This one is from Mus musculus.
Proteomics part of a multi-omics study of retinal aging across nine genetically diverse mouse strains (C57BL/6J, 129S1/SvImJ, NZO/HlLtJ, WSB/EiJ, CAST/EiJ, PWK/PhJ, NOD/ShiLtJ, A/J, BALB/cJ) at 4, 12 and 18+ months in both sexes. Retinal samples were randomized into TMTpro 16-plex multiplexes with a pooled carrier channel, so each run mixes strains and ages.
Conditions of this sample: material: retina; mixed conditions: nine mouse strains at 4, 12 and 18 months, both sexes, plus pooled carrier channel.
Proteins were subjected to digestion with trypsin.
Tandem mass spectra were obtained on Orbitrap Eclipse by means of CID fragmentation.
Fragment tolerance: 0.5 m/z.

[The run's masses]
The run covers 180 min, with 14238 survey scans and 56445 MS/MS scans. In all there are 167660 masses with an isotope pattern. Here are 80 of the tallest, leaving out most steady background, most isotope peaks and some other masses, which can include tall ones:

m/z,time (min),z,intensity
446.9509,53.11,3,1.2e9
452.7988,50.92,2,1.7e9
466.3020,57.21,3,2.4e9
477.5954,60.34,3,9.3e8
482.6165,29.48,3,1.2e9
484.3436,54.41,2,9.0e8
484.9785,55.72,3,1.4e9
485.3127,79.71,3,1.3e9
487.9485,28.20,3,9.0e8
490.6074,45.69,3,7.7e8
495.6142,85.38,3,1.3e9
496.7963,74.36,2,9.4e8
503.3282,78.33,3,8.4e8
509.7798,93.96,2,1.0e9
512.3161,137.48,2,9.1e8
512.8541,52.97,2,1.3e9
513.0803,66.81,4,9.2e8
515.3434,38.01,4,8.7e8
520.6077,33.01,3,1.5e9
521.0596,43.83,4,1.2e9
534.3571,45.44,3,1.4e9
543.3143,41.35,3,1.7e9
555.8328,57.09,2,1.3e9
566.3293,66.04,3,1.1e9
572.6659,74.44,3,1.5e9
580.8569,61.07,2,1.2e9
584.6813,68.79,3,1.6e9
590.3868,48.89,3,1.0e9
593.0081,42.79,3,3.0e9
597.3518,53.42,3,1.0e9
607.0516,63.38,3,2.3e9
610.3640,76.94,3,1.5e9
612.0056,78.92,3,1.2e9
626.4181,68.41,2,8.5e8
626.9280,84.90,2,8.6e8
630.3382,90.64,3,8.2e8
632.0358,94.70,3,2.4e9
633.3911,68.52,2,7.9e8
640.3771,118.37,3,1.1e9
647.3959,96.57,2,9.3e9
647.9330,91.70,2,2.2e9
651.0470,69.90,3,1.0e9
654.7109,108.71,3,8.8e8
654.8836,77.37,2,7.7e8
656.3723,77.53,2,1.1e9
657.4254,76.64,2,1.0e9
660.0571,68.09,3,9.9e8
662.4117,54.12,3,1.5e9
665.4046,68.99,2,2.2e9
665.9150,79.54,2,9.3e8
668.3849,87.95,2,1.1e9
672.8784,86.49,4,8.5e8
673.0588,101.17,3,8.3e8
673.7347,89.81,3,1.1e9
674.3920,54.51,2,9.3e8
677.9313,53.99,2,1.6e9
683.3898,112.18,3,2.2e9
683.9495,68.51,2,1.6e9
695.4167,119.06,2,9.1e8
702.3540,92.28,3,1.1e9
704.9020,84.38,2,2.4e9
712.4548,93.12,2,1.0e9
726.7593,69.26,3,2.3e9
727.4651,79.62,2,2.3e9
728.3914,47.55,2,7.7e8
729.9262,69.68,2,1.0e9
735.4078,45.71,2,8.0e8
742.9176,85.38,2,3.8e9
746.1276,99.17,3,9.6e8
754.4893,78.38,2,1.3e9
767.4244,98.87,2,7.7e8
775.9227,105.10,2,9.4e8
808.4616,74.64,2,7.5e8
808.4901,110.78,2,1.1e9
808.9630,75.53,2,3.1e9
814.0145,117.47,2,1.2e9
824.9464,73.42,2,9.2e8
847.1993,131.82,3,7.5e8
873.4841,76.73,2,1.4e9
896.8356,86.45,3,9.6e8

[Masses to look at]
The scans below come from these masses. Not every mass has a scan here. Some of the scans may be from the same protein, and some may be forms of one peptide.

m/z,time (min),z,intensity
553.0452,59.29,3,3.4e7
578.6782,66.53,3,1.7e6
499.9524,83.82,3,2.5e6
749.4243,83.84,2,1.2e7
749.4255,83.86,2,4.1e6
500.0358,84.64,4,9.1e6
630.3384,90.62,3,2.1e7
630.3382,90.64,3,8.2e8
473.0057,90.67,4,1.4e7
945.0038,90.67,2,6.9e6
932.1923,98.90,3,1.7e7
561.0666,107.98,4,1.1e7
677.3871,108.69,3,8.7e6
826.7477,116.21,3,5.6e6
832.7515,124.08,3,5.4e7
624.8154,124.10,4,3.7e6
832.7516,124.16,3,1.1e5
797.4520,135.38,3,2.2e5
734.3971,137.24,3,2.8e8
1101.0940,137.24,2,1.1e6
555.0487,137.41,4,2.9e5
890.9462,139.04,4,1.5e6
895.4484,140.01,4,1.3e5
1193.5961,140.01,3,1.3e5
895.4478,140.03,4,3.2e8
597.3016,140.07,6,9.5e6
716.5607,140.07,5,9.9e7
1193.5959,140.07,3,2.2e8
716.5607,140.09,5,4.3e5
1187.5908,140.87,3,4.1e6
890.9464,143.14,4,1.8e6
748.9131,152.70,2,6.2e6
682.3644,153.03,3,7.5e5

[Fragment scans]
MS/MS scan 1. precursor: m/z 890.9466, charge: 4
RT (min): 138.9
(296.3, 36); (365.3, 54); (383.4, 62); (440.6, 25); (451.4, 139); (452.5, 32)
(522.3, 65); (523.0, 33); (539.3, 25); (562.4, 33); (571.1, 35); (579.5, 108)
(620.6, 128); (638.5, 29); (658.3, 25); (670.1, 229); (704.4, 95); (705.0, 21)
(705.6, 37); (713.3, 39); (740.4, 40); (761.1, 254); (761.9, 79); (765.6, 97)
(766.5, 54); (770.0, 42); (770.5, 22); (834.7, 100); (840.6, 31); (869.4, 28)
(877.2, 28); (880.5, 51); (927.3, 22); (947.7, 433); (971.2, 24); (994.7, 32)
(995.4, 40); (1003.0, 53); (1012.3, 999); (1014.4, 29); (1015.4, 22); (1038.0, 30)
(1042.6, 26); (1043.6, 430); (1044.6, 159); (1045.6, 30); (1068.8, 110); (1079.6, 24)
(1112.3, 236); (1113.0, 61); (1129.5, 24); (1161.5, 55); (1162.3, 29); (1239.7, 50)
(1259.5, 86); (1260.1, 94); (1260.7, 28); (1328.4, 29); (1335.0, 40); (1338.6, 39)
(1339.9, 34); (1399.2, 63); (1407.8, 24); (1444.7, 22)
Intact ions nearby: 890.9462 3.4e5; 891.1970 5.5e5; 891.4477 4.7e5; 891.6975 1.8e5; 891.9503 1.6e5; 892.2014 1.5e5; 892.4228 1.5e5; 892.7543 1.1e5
Fragment ions:
* 451.4 = y1 +K[TMTpro]
* 579.5 = y2 +Q
* 765.6 = y3 +W
* 383.4 = y3^2+
* 947.7 = y13^2+
* 1012.3 = y14^2+ +E
* 1068.8 = y15^2+ +I
* 1112.3 = y16^2+ +S
* 1260.1 = y19^2+ +PVV
* 539.3 = b2 +[TMTpro]-SF
* 638.5 = b3 +V
* 880.5 = b5 +QN
* 1043.6 = b6 +Y
* 1239.7 = b8 +PV
* 670.1 = b9^2+ +V
* 834.7 = b12^2+ +SIE
* 562.4 = y2-NH3
* 1407.8 = b10-H2O
* 620.6 = b8^2+ or b3-H2O
* 452.5 = y1 13C
* 1044.6 = b6 13C
Top hit: [TMTpro]-SFVQNYPVVSIEDPFD[Dehydrated]QDDWGAWQK[TMTpro] - very low; [TMTpro]-SFVQNYPVVSIEDPFDQD[Dehydrated]DWGAWQK[TMTpro] - very low; [TMTpro]-SFVQNYPVVSIEDPFDQDD[Dehydrated]WGAWQK[TMTpro] - very low; [TMTpro]-SFVQNYPVVSIED[Dehydrated]PFDQDDWGAWQK[TMTpro] - very low
The peaks do not settle the modification site.
Protein: Alpha-enolase (Eno1, P17182)

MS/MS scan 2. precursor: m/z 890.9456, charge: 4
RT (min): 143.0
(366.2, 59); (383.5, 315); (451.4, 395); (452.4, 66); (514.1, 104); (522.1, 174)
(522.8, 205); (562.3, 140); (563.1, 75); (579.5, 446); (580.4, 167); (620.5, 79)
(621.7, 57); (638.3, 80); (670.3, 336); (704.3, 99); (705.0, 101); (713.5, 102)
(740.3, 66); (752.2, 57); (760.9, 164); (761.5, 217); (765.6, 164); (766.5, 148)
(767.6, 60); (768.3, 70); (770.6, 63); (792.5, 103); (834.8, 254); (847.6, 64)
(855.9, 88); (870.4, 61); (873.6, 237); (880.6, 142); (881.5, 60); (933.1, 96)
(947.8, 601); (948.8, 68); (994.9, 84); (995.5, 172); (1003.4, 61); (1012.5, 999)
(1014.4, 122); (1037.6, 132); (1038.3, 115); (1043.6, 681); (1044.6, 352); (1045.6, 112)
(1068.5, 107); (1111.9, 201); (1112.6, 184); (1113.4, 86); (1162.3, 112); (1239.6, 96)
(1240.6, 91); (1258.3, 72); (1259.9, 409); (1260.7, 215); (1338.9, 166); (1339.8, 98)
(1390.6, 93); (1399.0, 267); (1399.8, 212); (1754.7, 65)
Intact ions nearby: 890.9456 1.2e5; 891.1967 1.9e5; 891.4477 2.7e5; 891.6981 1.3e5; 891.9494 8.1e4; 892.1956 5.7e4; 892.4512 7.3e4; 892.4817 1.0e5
Fragment ions:
* 451.4 = y1 +K[TMTpro]
* 579.5 = y2 +Q
* 765.6 = y3 +W
* 383.5 = y3^2+
* 768.3 = y10^2+
* 947.8 = y13^2+ +DPF
* 1068.5 = y15^2+ +IE
* 1259.9 = y19^2+
* 880.6 = b5
* 1043.6 = b6 +Y
* 1338.9 = b9 +PVV
* 713.5 = b10^2+ +S
* 834.8 = b12^2+ +IE
* 1014.4 = b15^2+ +DPF
* 1399.0 = b22^2+
* 452.4 = y1 13C
* 580.4 = y2 13C
* 881.5 = b5 13C
* 1044.6 = b6 13C
* 1339.8 = b9 13C
Top hit: [TMTpro]-SFVQNYPVVSIEDPFDQD[Dehydrated]DWGAWQK[TMTpro] - very low; [TMTpro]-SFVQNYPVVSIEDPFD[Dehydrated]QDDWGAWQK[TMTpro] - very low; [TMTpro]-SFVQNYPVVSIEDPFDQDD[Dehydrated]WGAWQK[TMTpro] - very low; [TMTpro]-SFVQNYPVVSIED[Dehydrated]PFDQDDWGAWQK[TMTpro] - very low
The peaks do not settle the modification site.
Protein: Alpha-enolase (Eno1, P17182), if the peptide is right

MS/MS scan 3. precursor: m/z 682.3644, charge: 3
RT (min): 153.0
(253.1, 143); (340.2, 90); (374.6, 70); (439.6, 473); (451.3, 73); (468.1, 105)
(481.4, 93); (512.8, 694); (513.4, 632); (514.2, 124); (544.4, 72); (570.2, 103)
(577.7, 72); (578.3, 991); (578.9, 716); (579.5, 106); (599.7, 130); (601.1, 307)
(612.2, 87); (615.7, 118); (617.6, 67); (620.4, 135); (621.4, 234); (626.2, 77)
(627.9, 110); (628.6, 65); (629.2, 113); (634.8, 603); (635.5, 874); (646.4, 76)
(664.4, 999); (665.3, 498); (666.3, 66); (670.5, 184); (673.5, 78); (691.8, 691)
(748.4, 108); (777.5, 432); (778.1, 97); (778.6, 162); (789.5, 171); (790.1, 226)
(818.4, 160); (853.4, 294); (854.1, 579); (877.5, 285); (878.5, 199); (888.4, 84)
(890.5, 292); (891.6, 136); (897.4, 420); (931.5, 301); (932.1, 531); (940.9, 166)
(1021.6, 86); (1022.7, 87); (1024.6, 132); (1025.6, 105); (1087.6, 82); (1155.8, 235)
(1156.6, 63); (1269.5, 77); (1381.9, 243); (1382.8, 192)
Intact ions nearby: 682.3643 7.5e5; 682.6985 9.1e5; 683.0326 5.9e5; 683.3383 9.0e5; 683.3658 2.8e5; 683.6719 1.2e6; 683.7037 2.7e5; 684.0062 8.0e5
Fragment ions:
* 253.1 = y2 +SF
* 340.2 = y3 +S
* 468.1 = y5 +GA
* 664.4 = y7 +PV
* 777.5 = y8 +L
* 890.5 = y9 +I
* 1021.6 = y10 +M
* 620.4 = b3 +[TMTpro]-LAM
* 748.4 = b4 +Q
* 877.5 = b5 +E
* 1024.6 = b6 +F
* 578.3 = b7^2+ +M
* 634.8 = b8^2+ +I
* 1381.9 = b9 +L
* 691.8 = b9^2+
* 789.5 = b11^2+ +PV
* 818.4 = b12^2+ +G
* 853.4 = b13^2+ +A
* 897.4 = b14^2+ +S
* 940.9 = b15^2+ +S
* 451.3 = y5-NH3
* 646.4 = y7-H2O
* 931.5 = b15-H2O^2+
* 665.3 = y7 13C
* 878.5 = b5 13C
* 891.6 = y9 13C
* 1025.6 = b6 13C
* 1382.8 = b9 13C
Top hit: [TMTpro]-LAMQEFMILPVGASSF - high
Protein: Alpha-enolase (Eno1, P17182) (or a close relative)

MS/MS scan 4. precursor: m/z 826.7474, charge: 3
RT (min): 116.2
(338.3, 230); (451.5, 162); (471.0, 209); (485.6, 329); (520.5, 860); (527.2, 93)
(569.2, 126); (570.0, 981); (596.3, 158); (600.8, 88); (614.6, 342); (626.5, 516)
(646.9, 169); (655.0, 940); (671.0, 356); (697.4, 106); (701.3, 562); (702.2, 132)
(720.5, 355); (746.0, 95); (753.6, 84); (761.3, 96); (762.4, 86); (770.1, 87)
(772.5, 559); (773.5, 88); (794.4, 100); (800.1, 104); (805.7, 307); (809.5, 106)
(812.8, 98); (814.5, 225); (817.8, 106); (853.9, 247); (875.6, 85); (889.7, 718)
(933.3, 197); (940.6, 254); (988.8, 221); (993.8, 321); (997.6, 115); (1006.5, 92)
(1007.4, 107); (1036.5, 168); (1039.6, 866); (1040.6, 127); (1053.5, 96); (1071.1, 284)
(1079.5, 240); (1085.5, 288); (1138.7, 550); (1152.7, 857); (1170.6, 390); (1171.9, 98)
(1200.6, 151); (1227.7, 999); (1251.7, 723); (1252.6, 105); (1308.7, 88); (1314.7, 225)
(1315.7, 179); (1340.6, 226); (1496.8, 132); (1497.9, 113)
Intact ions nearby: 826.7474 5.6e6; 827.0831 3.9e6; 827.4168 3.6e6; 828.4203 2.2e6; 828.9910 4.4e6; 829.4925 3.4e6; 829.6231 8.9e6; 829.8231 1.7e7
Fragment ions:
* 338.3 = y2 +YR
* 485.6 = y3 +F
* 701.3 = y5 +SE
* 772.5 = y6 +A
* 1170.6 = y10
* 1227.7 = y11 +G
* 1340.6 = y12 +I
* 671.0 = y12^2+
* 770.1 = y14^2+ +VV
* 697.4 = b4
* 940.6 = b6 +DQ
* 471.0 = b6^2+
* 1138.7 = b8 +VV
* 1251.7 = b9 +I
* 1308.7 = b10 +G
* 655.0 = b10^2+
* 853.9 = b14^2+
* 889.7 = b15^2+ +A
* 997.6 = b17^2+ +SE
* 1071.1 = b18^2+ +F
* 1152.7 = b19^2+ +Y
* 794.4 = b5-H2O
* 988.8 = b17-H2O^2+
* 520.5 = y9^2+ or b7^2+
* 596.3 = b3 or y4-H2O
* 614.6 = y11^2+ or y4
* 720.5 = y13^2+ or b11^2+
* 933.3 = b16^2+ or y17-H2O^2+
* 1039.6 = y9 or b7
* 702.2 = y5 13C
* 773.5 = y6 13C
* 1252.6 = b9 13C
Top hit: [TMTpro]-AGYTDQVVIGMD[Dehydrated]VAASEFYR - medium
Protein: Alpha-enolase (Eno1, P17182), if the peptide is right

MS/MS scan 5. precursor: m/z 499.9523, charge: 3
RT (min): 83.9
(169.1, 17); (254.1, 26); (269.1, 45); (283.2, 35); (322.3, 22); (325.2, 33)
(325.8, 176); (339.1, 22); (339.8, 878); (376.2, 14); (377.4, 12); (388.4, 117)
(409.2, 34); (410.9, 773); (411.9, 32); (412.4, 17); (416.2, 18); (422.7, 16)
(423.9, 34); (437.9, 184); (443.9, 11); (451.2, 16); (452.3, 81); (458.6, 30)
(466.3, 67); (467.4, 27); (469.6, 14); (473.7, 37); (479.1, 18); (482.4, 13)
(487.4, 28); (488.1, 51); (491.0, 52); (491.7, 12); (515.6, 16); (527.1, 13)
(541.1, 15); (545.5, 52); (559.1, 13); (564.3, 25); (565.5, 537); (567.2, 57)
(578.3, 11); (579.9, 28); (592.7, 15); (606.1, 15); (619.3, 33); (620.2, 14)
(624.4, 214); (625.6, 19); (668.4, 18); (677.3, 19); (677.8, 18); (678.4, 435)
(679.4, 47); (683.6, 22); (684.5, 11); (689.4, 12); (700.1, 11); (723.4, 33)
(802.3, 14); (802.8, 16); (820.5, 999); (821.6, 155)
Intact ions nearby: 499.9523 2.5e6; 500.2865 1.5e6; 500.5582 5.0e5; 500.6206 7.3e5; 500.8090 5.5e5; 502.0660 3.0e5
Fragment ions:
* 322.3 = y2 +FR
* 409.2 = y3 +S
* 567.2 = y5 +AS
* 624.4 = y6 +G
* 723.4 = y7 +V
* 820.5 = y8 +P
* 410.9 = y8^2+
* 452.3 = b1 +[TMTpro]-M[Oxidation]
* 565.5 = b2 +I
* 678.4 = b3 +L
* 339.8 = b3^2+
* 388.4 = b4^2+ +P
* 437.9 = b5^2+ +V
* 466.3 = b6^2+ +G
* 545.5 = b8^2+ +AS
* 625.6 = y6 13C
* 679.4 = b3 13C
* 821.6 = y8 13C
Top hit: [TMTpro]-M[Oxidation]ILPVGASSFR - high
Protein: Alpha-enolase (Eno1, P17182)

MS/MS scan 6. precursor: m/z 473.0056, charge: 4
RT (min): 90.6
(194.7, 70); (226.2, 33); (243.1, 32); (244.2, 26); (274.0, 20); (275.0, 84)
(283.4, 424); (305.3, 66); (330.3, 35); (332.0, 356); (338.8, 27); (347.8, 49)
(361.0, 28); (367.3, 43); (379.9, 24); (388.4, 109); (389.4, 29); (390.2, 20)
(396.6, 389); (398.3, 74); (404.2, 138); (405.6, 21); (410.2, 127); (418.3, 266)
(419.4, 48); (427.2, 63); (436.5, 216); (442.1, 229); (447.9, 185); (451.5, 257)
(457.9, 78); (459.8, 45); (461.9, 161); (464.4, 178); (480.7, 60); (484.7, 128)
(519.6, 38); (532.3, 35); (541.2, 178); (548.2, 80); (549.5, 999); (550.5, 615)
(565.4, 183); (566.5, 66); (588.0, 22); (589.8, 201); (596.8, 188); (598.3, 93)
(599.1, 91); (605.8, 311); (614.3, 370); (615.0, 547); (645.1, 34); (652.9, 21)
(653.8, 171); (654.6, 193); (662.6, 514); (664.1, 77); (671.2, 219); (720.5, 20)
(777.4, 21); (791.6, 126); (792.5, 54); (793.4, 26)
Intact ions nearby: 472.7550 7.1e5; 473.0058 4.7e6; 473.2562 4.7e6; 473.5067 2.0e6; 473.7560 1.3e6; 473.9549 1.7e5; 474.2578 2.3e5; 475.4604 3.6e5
Fragment ions:
* 451.5 = y1 +K[TMTpro]
* 565.4 = y2 +N
* 283.4 = y2^2+
* 484.7 = y6^2+
* 614.3 = y8^2+ +EM
* 671.2 = y9^2+ +I
* 549.5 = b2 +[TMTpro]-LM
* 662.6 = b3 +I
* 332.0 = b3^2+
* 791.6 = b4 +E
* 396.6 = b4^2+
* 461.9 = b5^2+ +M
* 598.3 = b8^2+ +DGT
* 566.5 = y2 13C
* 792.5 = b4 13C
Top hit: [TMTpro]-LMIEMDGTENK[TMTpro] - high
Protein: Alpha-enolase (Eno1, P17182)

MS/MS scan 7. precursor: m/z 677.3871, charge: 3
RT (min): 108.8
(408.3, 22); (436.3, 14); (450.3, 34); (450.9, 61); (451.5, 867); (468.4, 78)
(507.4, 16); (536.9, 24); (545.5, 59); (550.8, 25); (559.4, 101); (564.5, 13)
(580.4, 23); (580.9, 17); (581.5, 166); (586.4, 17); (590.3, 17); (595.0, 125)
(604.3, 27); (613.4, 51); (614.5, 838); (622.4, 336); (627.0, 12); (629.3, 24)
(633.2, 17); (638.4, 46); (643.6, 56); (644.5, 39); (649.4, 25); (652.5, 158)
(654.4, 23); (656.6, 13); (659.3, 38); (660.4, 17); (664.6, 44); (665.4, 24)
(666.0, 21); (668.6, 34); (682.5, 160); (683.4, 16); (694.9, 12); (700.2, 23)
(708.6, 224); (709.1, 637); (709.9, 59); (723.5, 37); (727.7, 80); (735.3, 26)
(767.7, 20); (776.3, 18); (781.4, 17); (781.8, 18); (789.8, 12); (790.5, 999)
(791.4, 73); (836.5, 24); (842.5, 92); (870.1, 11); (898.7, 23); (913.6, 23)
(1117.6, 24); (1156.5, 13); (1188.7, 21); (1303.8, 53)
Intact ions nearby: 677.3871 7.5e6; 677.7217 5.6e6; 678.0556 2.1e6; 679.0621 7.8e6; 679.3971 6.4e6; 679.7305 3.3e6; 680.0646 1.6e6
Fragment ions:
* 451.5 = y1 +K[TMTpro]
* 614.5 = y2 +Y
* 727.7 = y3 +L
* 842.5 = y4 +D
* 913.6 = y5 +A
* 468.4 = b1 +[TMTpro]-Y
* 581.5 = b2 +I
* 682.5 = b3 +T
* 1117.6 = b7
* 559.4 = b7^2+
* 1188.7 = b8 +A
* 595.0 = b8^2+
* 1303.8 = b9 +D
* 652.5 = b9^2+
* 709.1 = b10^2+ +L
* 790.5 = b11^2+ +Y
* 664.6 = b3-H2O
* 643.6 = b9-H2O^2+
* 700.2 = b10-H2O^2+
* 654.4 = a3
* 683.4 = b3 13C
Top hit: [TMTpro]-YITPD[Dehydrated]QLADLYK[TMTpro] - fairly high
Protein: Alpha-enolase (Eno1, P17182)

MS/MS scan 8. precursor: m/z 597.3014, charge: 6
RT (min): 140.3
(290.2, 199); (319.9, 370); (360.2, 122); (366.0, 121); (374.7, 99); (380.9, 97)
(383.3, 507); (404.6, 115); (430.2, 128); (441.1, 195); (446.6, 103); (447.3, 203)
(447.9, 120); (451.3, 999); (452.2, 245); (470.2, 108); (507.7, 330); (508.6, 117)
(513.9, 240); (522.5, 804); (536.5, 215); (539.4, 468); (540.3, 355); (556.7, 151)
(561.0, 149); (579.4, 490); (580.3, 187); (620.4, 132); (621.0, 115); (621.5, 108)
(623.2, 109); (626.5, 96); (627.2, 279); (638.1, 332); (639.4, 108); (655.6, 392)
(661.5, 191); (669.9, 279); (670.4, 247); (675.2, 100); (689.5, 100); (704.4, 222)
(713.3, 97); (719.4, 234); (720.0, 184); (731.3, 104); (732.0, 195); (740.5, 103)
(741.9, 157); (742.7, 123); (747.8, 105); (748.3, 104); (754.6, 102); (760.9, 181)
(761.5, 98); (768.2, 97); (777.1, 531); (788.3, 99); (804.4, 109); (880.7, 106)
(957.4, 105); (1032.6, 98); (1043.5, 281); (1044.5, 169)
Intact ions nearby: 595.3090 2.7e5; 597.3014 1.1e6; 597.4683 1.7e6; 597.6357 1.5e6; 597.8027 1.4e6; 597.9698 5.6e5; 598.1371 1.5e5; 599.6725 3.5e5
Fragment ions:
* 451.3 = y1 +K[TMTpro]
* 579.4 = y2 +Q
* 383.3 = y3^2+ +W
* 655.6 = y8^2+
* 777.1 = y10^2+ +DQ
* 539.4 = b2 +[TMTpro]-SF
* 319.9 = b3^2+ +V
* 880.7 = b5 +QN
* 1043.5 = b6 +Y
* 620.4 = b3-H2O or b8^2+
* 452.2 = y1 13C
* 580.3 = y2 13C
* 1044.5 = b6 13C
Top hit: [TMTpro]-SFVQNYPVVSIEDPFDQDDWGAWQK[TMTpro] - high
Protein: Alpha-enolase (Eno1, P17182)

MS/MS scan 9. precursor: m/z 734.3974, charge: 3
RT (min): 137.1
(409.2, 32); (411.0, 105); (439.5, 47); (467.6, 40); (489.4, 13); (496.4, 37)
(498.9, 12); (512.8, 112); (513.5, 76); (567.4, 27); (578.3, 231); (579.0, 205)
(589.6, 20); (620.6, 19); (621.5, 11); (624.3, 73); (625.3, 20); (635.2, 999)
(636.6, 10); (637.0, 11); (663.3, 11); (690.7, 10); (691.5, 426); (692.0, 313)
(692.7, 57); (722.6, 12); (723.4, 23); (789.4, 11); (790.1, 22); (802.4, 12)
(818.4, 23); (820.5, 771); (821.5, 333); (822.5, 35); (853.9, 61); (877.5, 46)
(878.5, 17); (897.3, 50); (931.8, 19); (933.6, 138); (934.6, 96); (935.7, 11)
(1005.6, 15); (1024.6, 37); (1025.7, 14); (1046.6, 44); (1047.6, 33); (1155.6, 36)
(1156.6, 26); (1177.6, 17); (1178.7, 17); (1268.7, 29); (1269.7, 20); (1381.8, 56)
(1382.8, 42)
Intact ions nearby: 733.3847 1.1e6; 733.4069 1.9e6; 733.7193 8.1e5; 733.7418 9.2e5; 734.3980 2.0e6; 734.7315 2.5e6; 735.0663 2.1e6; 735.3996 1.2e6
Compared with scan 3, the neutral mass is about 156.10 Da heavier. Recurring here: that scan's b5, b6, b7^2+, b8^2+, b9, b9^2+ and b14^2+. Moved by the same mass: that scan's y2 to 409.2 (y3 here), y3 to 496.4 (y4 here), y5 to 624.3 (y6 here), y7 to 820.5 (y8 here), y8 to 933.6 (y9 here).
Fragment ions:
* 409.2 = y3 +SFR
* 496.4 = y4 +S
* 567.4 = y5 +A
* 624.3 = y6 +G
* 723.4 = y7 +V
* 820.5 = y8 +P
* 411.0 = y8^2+
* 933.6 = y9 +L
* 1046.6 = y10 +I
* 589.6 = y11^2+ +M
* 877.5 = b5
* 1024.6 = b6 +F
* 512.8 = b6^2+
* 1155.6 = b7 +M
* 578.3 = b7^2+
* 1268.7 = b8 +I
* 635.2 = b8^2+
* 1381.8 = b9 +L
* 691.5 = b9^2+
* 897.3 = b14^2+
* 625.3 = y6 13C
* 821.5 = y8 13C
* 878.5 = b5 13C
* 934.6 = y9 13C
* 1025.7 = b6 13C
* 1047.6 = y10 13C
* 1156.6 = b7 13C
* 1269.7 = b8 13C
* 1382.8 = b9 13C
Top hit: [TMTpro]-LAMQEFMILPVGASSFR - high
Protein: Alpha-enolase (Eno1, P17182)

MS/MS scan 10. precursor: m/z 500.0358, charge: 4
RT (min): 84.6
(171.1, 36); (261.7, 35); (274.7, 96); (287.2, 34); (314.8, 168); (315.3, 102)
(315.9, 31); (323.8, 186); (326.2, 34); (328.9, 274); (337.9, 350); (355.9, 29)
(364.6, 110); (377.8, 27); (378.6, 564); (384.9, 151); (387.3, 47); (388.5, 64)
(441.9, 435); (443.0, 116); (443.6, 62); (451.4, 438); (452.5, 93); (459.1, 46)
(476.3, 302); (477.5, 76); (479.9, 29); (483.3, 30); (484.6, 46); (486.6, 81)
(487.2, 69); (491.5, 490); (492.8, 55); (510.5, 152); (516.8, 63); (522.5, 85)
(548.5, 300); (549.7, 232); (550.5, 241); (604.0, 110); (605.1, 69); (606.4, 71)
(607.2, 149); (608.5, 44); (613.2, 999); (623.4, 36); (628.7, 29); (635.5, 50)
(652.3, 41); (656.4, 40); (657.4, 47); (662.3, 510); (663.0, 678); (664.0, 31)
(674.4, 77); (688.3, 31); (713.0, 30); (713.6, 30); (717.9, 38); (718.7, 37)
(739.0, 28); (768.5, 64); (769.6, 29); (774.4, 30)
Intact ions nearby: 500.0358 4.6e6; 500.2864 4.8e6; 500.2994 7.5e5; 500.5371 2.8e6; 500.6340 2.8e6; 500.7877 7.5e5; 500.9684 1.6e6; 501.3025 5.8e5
Fragment ions:
* 451.4 = y1 +K[TMTpro]
* 522.5 = y2 +A
* 623.4 = y3 +T
* 548.5 = y7^2+
* 613.2 = y8^2+ +E
* 662.3 = y9^2+ +V
* 713.0 = y10^2+ +T
* 476.3 = b2 +[TMTpro]-GN
* 674.4 = b4 +PT
* 768.5 = y4-H2O
* 604.0 = y8-H2O^2+
* 452.5 = y1 13C
Top hit: [TMTpro]-GNPTVEVD[Dehydrated]LYTAK[TMTpro] - low; [TMTpro]-GNPTVE[Dehydrated]VDLYTAK[TMTpro] - low
The peaks do not settle the modification site.
Protein: Alpha-enolase (Eno1, P17182) (or a close relative)

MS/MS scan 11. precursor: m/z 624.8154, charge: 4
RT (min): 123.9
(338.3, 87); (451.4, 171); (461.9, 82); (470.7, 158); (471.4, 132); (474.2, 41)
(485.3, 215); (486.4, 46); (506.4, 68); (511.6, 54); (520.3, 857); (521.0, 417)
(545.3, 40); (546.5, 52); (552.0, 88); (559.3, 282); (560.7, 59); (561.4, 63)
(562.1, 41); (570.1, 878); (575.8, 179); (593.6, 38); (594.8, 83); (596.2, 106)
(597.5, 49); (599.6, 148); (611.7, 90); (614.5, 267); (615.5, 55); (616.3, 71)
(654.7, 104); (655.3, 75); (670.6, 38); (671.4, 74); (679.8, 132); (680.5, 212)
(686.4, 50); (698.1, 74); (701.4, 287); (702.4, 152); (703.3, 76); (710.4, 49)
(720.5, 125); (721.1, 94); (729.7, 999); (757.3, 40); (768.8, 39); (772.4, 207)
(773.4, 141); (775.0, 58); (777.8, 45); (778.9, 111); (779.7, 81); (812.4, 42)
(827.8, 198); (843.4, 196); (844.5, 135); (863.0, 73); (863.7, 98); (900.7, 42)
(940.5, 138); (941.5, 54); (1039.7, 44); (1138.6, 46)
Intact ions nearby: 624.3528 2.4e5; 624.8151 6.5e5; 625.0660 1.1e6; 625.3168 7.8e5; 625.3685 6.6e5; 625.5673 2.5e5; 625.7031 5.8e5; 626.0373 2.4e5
Fragment ions:
* 338.3 = y2 +YR
* 485.3 = y3 +F
* 701.4 = y5 +SE
* 772.4 = y6 +A
* 843.4 = y7 +A
* 594.8 = y10^2+ +MDV
* 679.8 = y12^2+ +IG
* 729.7 = y13^2+ +V
* 778.9 = y14^2+ +V
* 900.7 = y16^2+ +DQ
* 812.4 = b5
* 940.5 = b6 +Q
* 1039.7 = b7 +V
* 520.3 = b7^2+
* 1138.6 = b8 +V
* 570.1 = b8^2+
* 827.8 = b13^2+
* 863.0 = b14^2+ +A
* 596.2 = b3 or y4-H2O
* 720.5 = b11^2+ or y13-H2O^2+
* 486.4 = y3 13C
* 702.4 = y5 13C
* 844.5 = y7 13C
* 941.5 = b6 13C
Top hit: [TMTpro]-AGYTDQVVIGMDVAASEFYR - high
Protein: Alpha-enolase (Eno1, P17182)

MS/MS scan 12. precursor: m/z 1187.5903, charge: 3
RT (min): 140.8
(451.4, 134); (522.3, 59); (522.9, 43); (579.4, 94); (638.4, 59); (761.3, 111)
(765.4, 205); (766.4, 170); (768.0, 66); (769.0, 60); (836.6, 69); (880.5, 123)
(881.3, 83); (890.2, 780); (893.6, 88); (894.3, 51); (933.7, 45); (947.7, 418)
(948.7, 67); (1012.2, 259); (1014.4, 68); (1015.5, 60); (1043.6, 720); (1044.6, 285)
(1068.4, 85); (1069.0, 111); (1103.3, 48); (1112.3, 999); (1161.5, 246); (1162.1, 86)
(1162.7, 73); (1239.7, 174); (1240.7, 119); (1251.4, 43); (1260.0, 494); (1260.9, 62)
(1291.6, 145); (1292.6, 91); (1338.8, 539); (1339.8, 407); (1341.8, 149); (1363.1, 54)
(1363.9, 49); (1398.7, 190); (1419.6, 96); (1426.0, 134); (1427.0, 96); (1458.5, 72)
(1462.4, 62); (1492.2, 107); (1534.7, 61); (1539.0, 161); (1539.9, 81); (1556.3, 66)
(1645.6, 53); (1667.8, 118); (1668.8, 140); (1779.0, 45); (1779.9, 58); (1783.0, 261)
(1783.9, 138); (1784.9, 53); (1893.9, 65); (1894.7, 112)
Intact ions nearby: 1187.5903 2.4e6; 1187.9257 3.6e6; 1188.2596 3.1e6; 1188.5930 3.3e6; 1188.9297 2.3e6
Fragment ions:
* 451.4 = y1 +K[TMTpro]
* 579.4 = y2 +Q
* 765.4 = y3 +W
* 836.6 = y4 +A
* 893.6 = y5 +G
* 1291.6 = y8 +D[Dehydrated]DW
* 1419.6 = y9 +Q
* 1534.7 = y10 +D
* 768.0 = y10^2+
* 1779.0 = y12 +PF
* 890.2 = y12^2+
* 1893.9 = y13 +D
* 947.7 = y13^2+
* 1012.2 = y14^2+ +E
* 1068.4 = y15^2+ +I
* 1112.3 = y16^2+ +S
* 1161.5 = y17^2+ +V
* 1260.0 = y19^2+ +PV
* 1462.4 = y22^2+ +QNY
* 638.4 = b3 +[TMTpro]-SFV
* 880.5 = b5 +QN
* 1043.6 = b6 +Y
* 1239.7 = b8 +PV
* 1338.8 = b9 +V
* 1426.0 = b10 +S
* 1539.0 = b11 +I
* 1667.8 = b12 +E
* 1783.0 = b13 +D
* 1014.4 = b15^2+ +PF
* 1363.1 = b21^2+
* 1492.2 = b23^2+ +AW
* 1398.7 = b22^2+ or y21^2+
* 1044.6 = b6 13C
* 1240.7 = b8 13C
* 1292.6 = y8 13C
* 1339.8 = b9 13C
* 1427.0 = b10 13C
* 1539.9 = b11 13C
* 1668.8 = b12 13C
* 1779.9 = y12 13C
* 1783.9 = b13 13C
Top hit: [TMTpro]-SFVQNYPVVSIEDPFDQD[Dehydrated]DWGAWQK[TMTpro] - low; [TMTpro]-SFVQNYPVVSIEDPFDQDD[Dehydrated]WGAWQK[TMTpro] - low; [TMTpro]-SFVQNYPVVSIEDPFD[Dehydrated]QDDWGAWQK[TMTpro] - very low
The peaks do not settle the modification site.
Protein: Alpha-enolase (Eno1, P17182)

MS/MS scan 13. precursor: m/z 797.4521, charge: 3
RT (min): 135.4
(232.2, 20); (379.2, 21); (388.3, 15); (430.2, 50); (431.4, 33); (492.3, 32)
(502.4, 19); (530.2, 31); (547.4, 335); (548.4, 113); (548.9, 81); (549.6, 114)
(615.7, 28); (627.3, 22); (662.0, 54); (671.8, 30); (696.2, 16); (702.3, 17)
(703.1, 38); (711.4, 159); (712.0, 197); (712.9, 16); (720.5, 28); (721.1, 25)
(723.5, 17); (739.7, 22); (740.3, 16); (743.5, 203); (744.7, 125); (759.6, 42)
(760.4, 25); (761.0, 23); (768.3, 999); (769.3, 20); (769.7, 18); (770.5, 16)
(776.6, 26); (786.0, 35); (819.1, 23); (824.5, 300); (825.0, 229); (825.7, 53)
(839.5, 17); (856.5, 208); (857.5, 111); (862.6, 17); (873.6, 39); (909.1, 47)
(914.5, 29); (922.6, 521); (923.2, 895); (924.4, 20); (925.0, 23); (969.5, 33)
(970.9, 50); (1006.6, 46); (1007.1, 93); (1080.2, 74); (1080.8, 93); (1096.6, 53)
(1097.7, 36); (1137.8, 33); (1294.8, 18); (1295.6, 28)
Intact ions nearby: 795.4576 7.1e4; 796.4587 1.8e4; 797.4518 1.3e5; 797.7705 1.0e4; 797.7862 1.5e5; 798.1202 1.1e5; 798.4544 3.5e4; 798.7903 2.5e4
Fragment ions:
* 379.2 = y3 +FNV
* 547.4 = y5 +PA
* 743.5 = y7 +PV
* 856.5 = y8 +L
* 969.5 = y9 +I
* 1294.8 = y12 +PEV
* 1096.6 = b8
* 548.9 = b8^2+
* 662.0 = b10^2+ +PE
* 711.4 = b11^2+ +V
* 768.3 = b12^2+ +I
* 824.5 = b13^2+ +L
* 922.6 = b15^2+ +PV
* 1006.6 = b17^2+ +PA
* 1080.2 = b18^2+ +F
* 530.2 = y5-NH3
* 548.4 = y5 13C
* 857.5 = y8 13C
* 1097.7 = b8 13C
Top hit: [TMTpro]-HIADLAGNPEVILPVPAFNV - fairly high
Protein: Alpha-enolase (Eno1, P17182)

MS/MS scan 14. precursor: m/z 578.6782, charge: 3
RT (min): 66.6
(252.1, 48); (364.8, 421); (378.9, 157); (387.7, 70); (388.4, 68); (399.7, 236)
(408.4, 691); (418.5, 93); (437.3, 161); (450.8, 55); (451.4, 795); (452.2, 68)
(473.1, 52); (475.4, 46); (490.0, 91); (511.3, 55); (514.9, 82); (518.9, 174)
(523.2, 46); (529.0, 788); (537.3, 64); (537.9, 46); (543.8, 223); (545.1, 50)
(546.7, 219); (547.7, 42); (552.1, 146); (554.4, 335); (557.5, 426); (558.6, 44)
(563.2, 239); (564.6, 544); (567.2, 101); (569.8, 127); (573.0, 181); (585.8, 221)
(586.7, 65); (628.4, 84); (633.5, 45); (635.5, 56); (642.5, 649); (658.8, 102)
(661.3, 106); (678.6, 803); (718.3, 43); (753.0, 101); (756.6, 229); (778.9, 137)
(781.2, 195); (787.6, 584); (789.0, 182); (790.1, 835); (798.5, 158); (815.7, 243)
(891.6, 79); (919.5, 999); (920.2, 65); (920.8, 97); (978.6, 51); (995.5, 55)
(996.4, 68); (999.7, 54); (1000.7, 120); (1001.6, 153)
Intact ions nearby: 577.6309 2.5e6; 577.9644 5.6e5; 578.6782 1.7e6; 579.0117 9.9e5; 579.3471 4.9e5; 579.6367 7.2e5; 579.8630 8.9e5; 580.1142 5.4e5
Fragment ions:
* 451.4 = y1 +K[TMTpro]
* 564.6 = y2 +L
* 678.6 = y3 +N
* 815.7 = y4 +H
* 408.4 = y4^2+
* 978.6 = y5 +Y
* 490.0 = y5^2+
* 658.8 = y9^2+
* 418.5 = b1 +[TMTpro]-I
* 475.4 = b2 +G
* 756.6 = b5 +AE[Dehydrated]V
* 378.9 = b5^2+
* 919.5 = b6 +Y
* 529.0 = b7^2+ +H
* 642.5 = b9^2+ +NL
* 633.5 = b9-H2O^2+
* 546.7 = b3 or y2-H2O
* 573.0 = precursor-H2O^3+
* 452.2 = y1 13C
Top hit: [TMTpro]-IGAE[Dehydrated]VYHNLK[TMTpro] - fairly high
Protein: Alpha-enolase (Eno1, P17182)

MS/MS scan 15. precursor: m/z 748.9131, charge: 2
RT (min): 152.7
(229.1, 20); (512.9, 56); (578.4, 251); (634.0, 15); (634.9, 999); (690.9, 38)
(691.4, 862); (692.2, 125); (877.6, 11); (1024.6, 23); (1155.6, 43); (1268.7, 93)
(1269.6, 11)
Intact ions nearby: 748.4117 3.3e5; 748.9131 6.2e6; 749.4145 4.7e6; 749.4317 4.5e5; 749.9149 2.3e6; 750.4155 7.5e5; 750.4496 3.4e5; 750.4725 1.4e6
Compared with scan 9, this peptide measures about 704.36 Da lighter. The peaks in common include that scan's b6, b6^2+, b7 and b8. Shifted by that mass: scan 9's y9 to 229.1 (y2 here).
Fragment ions:
* 229.1 = y2 +LP
* 1024.6 = b6
* 512.9 = b6^2+
* 1155.6 = b7 +M
* 1268.7 = b8 +I
* 1269.6 = b8 13C
Top hit: [TMTpro]-LAMQEFMILP - fairly high
Protein: Alpha-enolase (Eno1, P17182) (or a close relative)

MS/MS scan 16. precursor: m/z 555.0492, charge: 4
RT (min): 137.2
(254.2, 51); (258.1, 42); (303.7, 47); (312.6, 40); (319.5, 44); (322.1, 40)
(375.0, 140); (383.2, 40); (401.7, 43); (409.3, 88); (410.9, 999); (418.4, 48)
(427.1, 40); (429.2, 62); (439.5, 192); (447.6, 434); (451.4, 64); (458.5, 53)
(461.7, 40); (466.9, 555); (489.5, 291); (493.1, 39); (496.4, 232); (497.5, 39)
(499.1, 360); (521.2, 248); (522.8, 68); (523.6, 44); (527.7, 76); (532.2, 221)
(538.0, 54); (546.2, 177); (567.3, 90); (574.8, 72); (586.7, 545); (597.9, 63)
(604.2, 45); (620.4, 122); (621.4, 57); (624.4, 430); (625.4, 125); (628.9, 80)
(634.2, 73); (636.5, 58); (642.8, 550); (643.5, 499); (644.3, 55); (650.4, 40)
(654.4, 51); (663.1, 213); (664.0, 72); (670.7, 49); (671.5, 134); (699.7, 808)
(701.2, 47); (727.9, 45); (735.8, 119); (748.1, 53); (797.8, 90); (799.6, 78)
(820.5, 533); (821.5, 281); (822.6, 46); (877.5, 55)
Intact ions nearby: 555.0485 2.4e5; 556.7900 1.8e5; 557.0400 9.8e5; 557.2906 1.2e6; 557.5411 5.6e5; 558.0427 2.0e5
Compared with scan 9, this peptide measures about 16.00 Da heavier. Shared peaks include scan 9's b5, y3, y4, y5, y6, y8 and y8^2+. Shifted by that mass, divided by the ion's charge: scan 9's b8^2+ to 642.8, b9^2+ to 699.7.
Fragment ions:
* 409.3 = y3 +SFR
* 496.4 = y4 +S
* 567.3 = y5 +A
* 624.4 = y6 +G
* 820.5 = y8 +PV
* 410.9 = y8^2+
* 735.8 = y13^2+
* 799.6 = y14^2+ +Q
* 418.4 = b1 +[TMTpro]-L
* 489.5 = b2 +A
* 620.4 = b3 +M
* 375.0 = b4^2+ +Q
* 877.5 = b5 +E
* 439.5 = b5^2+
* 642.8 = b8^2+ +FM[Oxidation]I
* 699.7 = b9^2+ +L
* 797.8 = b11^2+ +PV
* 497.5 = y4 13C
* 621.4 = b3 13C
* 625.4 = y6 13C
* 821.5 = y8 13C
Top hit: [TMTpro]-LAMQEFM[Oxidation]ILPVGASSFR - fairly high
Protein: Alpha-enolase (Eno1, P17182)

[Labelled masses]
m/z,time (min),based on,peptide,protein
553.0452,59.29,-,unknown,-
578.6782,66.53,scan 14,[TMTpro]-IGAE[Dehydrated]VYHNLK[TMTpro],Eno1
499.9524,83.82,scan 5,[TMTpro]-M[Oxidation]ILPVGASSFR,Eno1
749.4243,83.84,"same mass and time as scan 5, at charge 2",[TMTpro]-M[Oxidation]ILPVGASSFR,Eno1
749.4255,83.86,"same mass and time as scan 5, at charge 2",[TMTpro]-M[Oxidation]ILPVGASSFR,Eno1
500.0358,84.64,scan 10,[TMTpro]-GNPTVEVD[Dehydrated]LYTAK[TMTpro] (site uncertain),Eno1 (or a close relative)
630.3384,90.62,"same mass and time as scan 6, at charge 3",[TMTpro]-LMIEMDGTENK[TMTpro],Eno1
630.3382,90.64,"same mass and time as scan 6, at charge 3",[TMTpro]-LMIEMDGTENK[TMTpro],Eno1
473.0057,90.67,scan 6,[TMTpro]-LMIEMDGTENK[TMTpro],Eno1
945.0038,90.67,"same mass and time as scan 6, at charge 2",[TMTpro]-LMIEMDGTENK[TMTpro],Eno1
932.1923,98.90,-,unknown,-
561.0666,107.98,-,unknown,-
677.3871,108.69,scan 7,[TMTpro]-YITPD[Dehydrated]QLADLYK[TMTpro],Eno1
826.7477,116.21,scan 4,[TMTpro]-AGYTDQVVIGMD[Dehydrated]VAASEFYR (uncertain),"Eno1, if the peptide is right"
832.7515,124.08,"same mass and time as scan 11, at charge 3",[TMTpro]-AGYTDQVVIGMDVAASEFYR,Eno1
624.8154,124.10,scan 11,[TMTpro]-AGYTDQVVIGMDVAASEFYR,Eno1
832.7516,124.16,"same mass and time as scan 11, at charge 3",[TMTpro]-AGYTDQVVIGMDVAASEFYR,Eno1
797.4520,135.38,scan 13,[TMTpro]-HIADLAGNPEVILPVPAFNV,Eno1
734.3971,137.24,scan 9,[TMTpro]-LAMQEFMILPVGASSFR,Eno1
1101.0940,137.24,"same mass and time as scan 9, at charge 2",[TMTpro]-LAMQEFMILPVGASSFR,Eno1
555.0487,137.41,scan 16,[TMTpro]-LAMQEFM[Oxidation]ILPVGASSFR,Eno1
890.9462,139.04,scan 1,[TMTpro]-SFVQNYPVVSIEDPFD[Dehydrated]QDDWGAWQK[TMTpro] (site uncertain),Eno1
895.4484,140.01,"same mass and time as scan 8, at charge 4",[TMTpro]-SFVQNYPVVSIEDPFDQDDWGAWQK[TMTpro],Eno1
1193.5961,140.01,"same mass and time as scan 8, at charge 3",[TMTpro]-SFVQNYPVVSIEDPFDQDDWGAWQK[TMTpro],Eno1
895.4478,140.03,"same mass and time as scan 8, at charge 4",[TMTpro]-SFVQNYPVVSIEDPFDQDDWGAWQK[TMTpro],Eno1
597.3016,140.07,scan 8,[TMTpro]-SFVQNYPVVSIEDPFDQDDWGAWQK[TMTpro],Eno1
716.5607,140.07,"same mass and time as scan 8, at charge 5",[TMTpro]-SFVQNYPVVSIEDPFDQDDWGAWQK[TMTpro],Eno1
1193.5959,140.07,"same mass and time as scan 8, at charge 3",[TMTpro]-SFVQNYPVVSIEDPFDQDDWGAWQK[TMTpro],Eno1
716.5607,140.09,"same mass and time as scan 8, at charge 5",[TMTpro]-SFVQNYPVVSIEDPFDQDDWGAWQK[TMTpro],Eno1
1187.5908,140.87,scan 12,[TMTpro]-SFVQNYPVVSIEDPFDQD[Dehydrated]DWGAWQK[TMTpro] (site uncertain),Eno1
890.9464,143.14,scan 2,[TMTpro]-SFVQNYPVVSIEDPFDQD[Dehydrated]DWGAWQK[TMTpro] (only a guess),"Eno1, if the peptide is right"
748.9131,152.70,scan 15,[TMTpro]-LAMQEFMILP,Eno1 (or a close relative)
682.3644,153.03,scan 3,[TMTpro]-LAMQEFMILPVGASSF,Eno1 (or a close relative)

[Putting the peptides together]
- Scans 1, 3, 5, 6, 7, 8, 9, 10, 11, 12, 13, 14, 15 and 16: 11 peptides of Alpha-enolase (Eno1, P17182). These scans cover residues 16-28, 93-103, 133-152, 163-179, 184-193, 234-253 and 270-306 of its 434 residues. 3 of the peptides could also come from a close relative. Scans 2 and 4 may belong here too.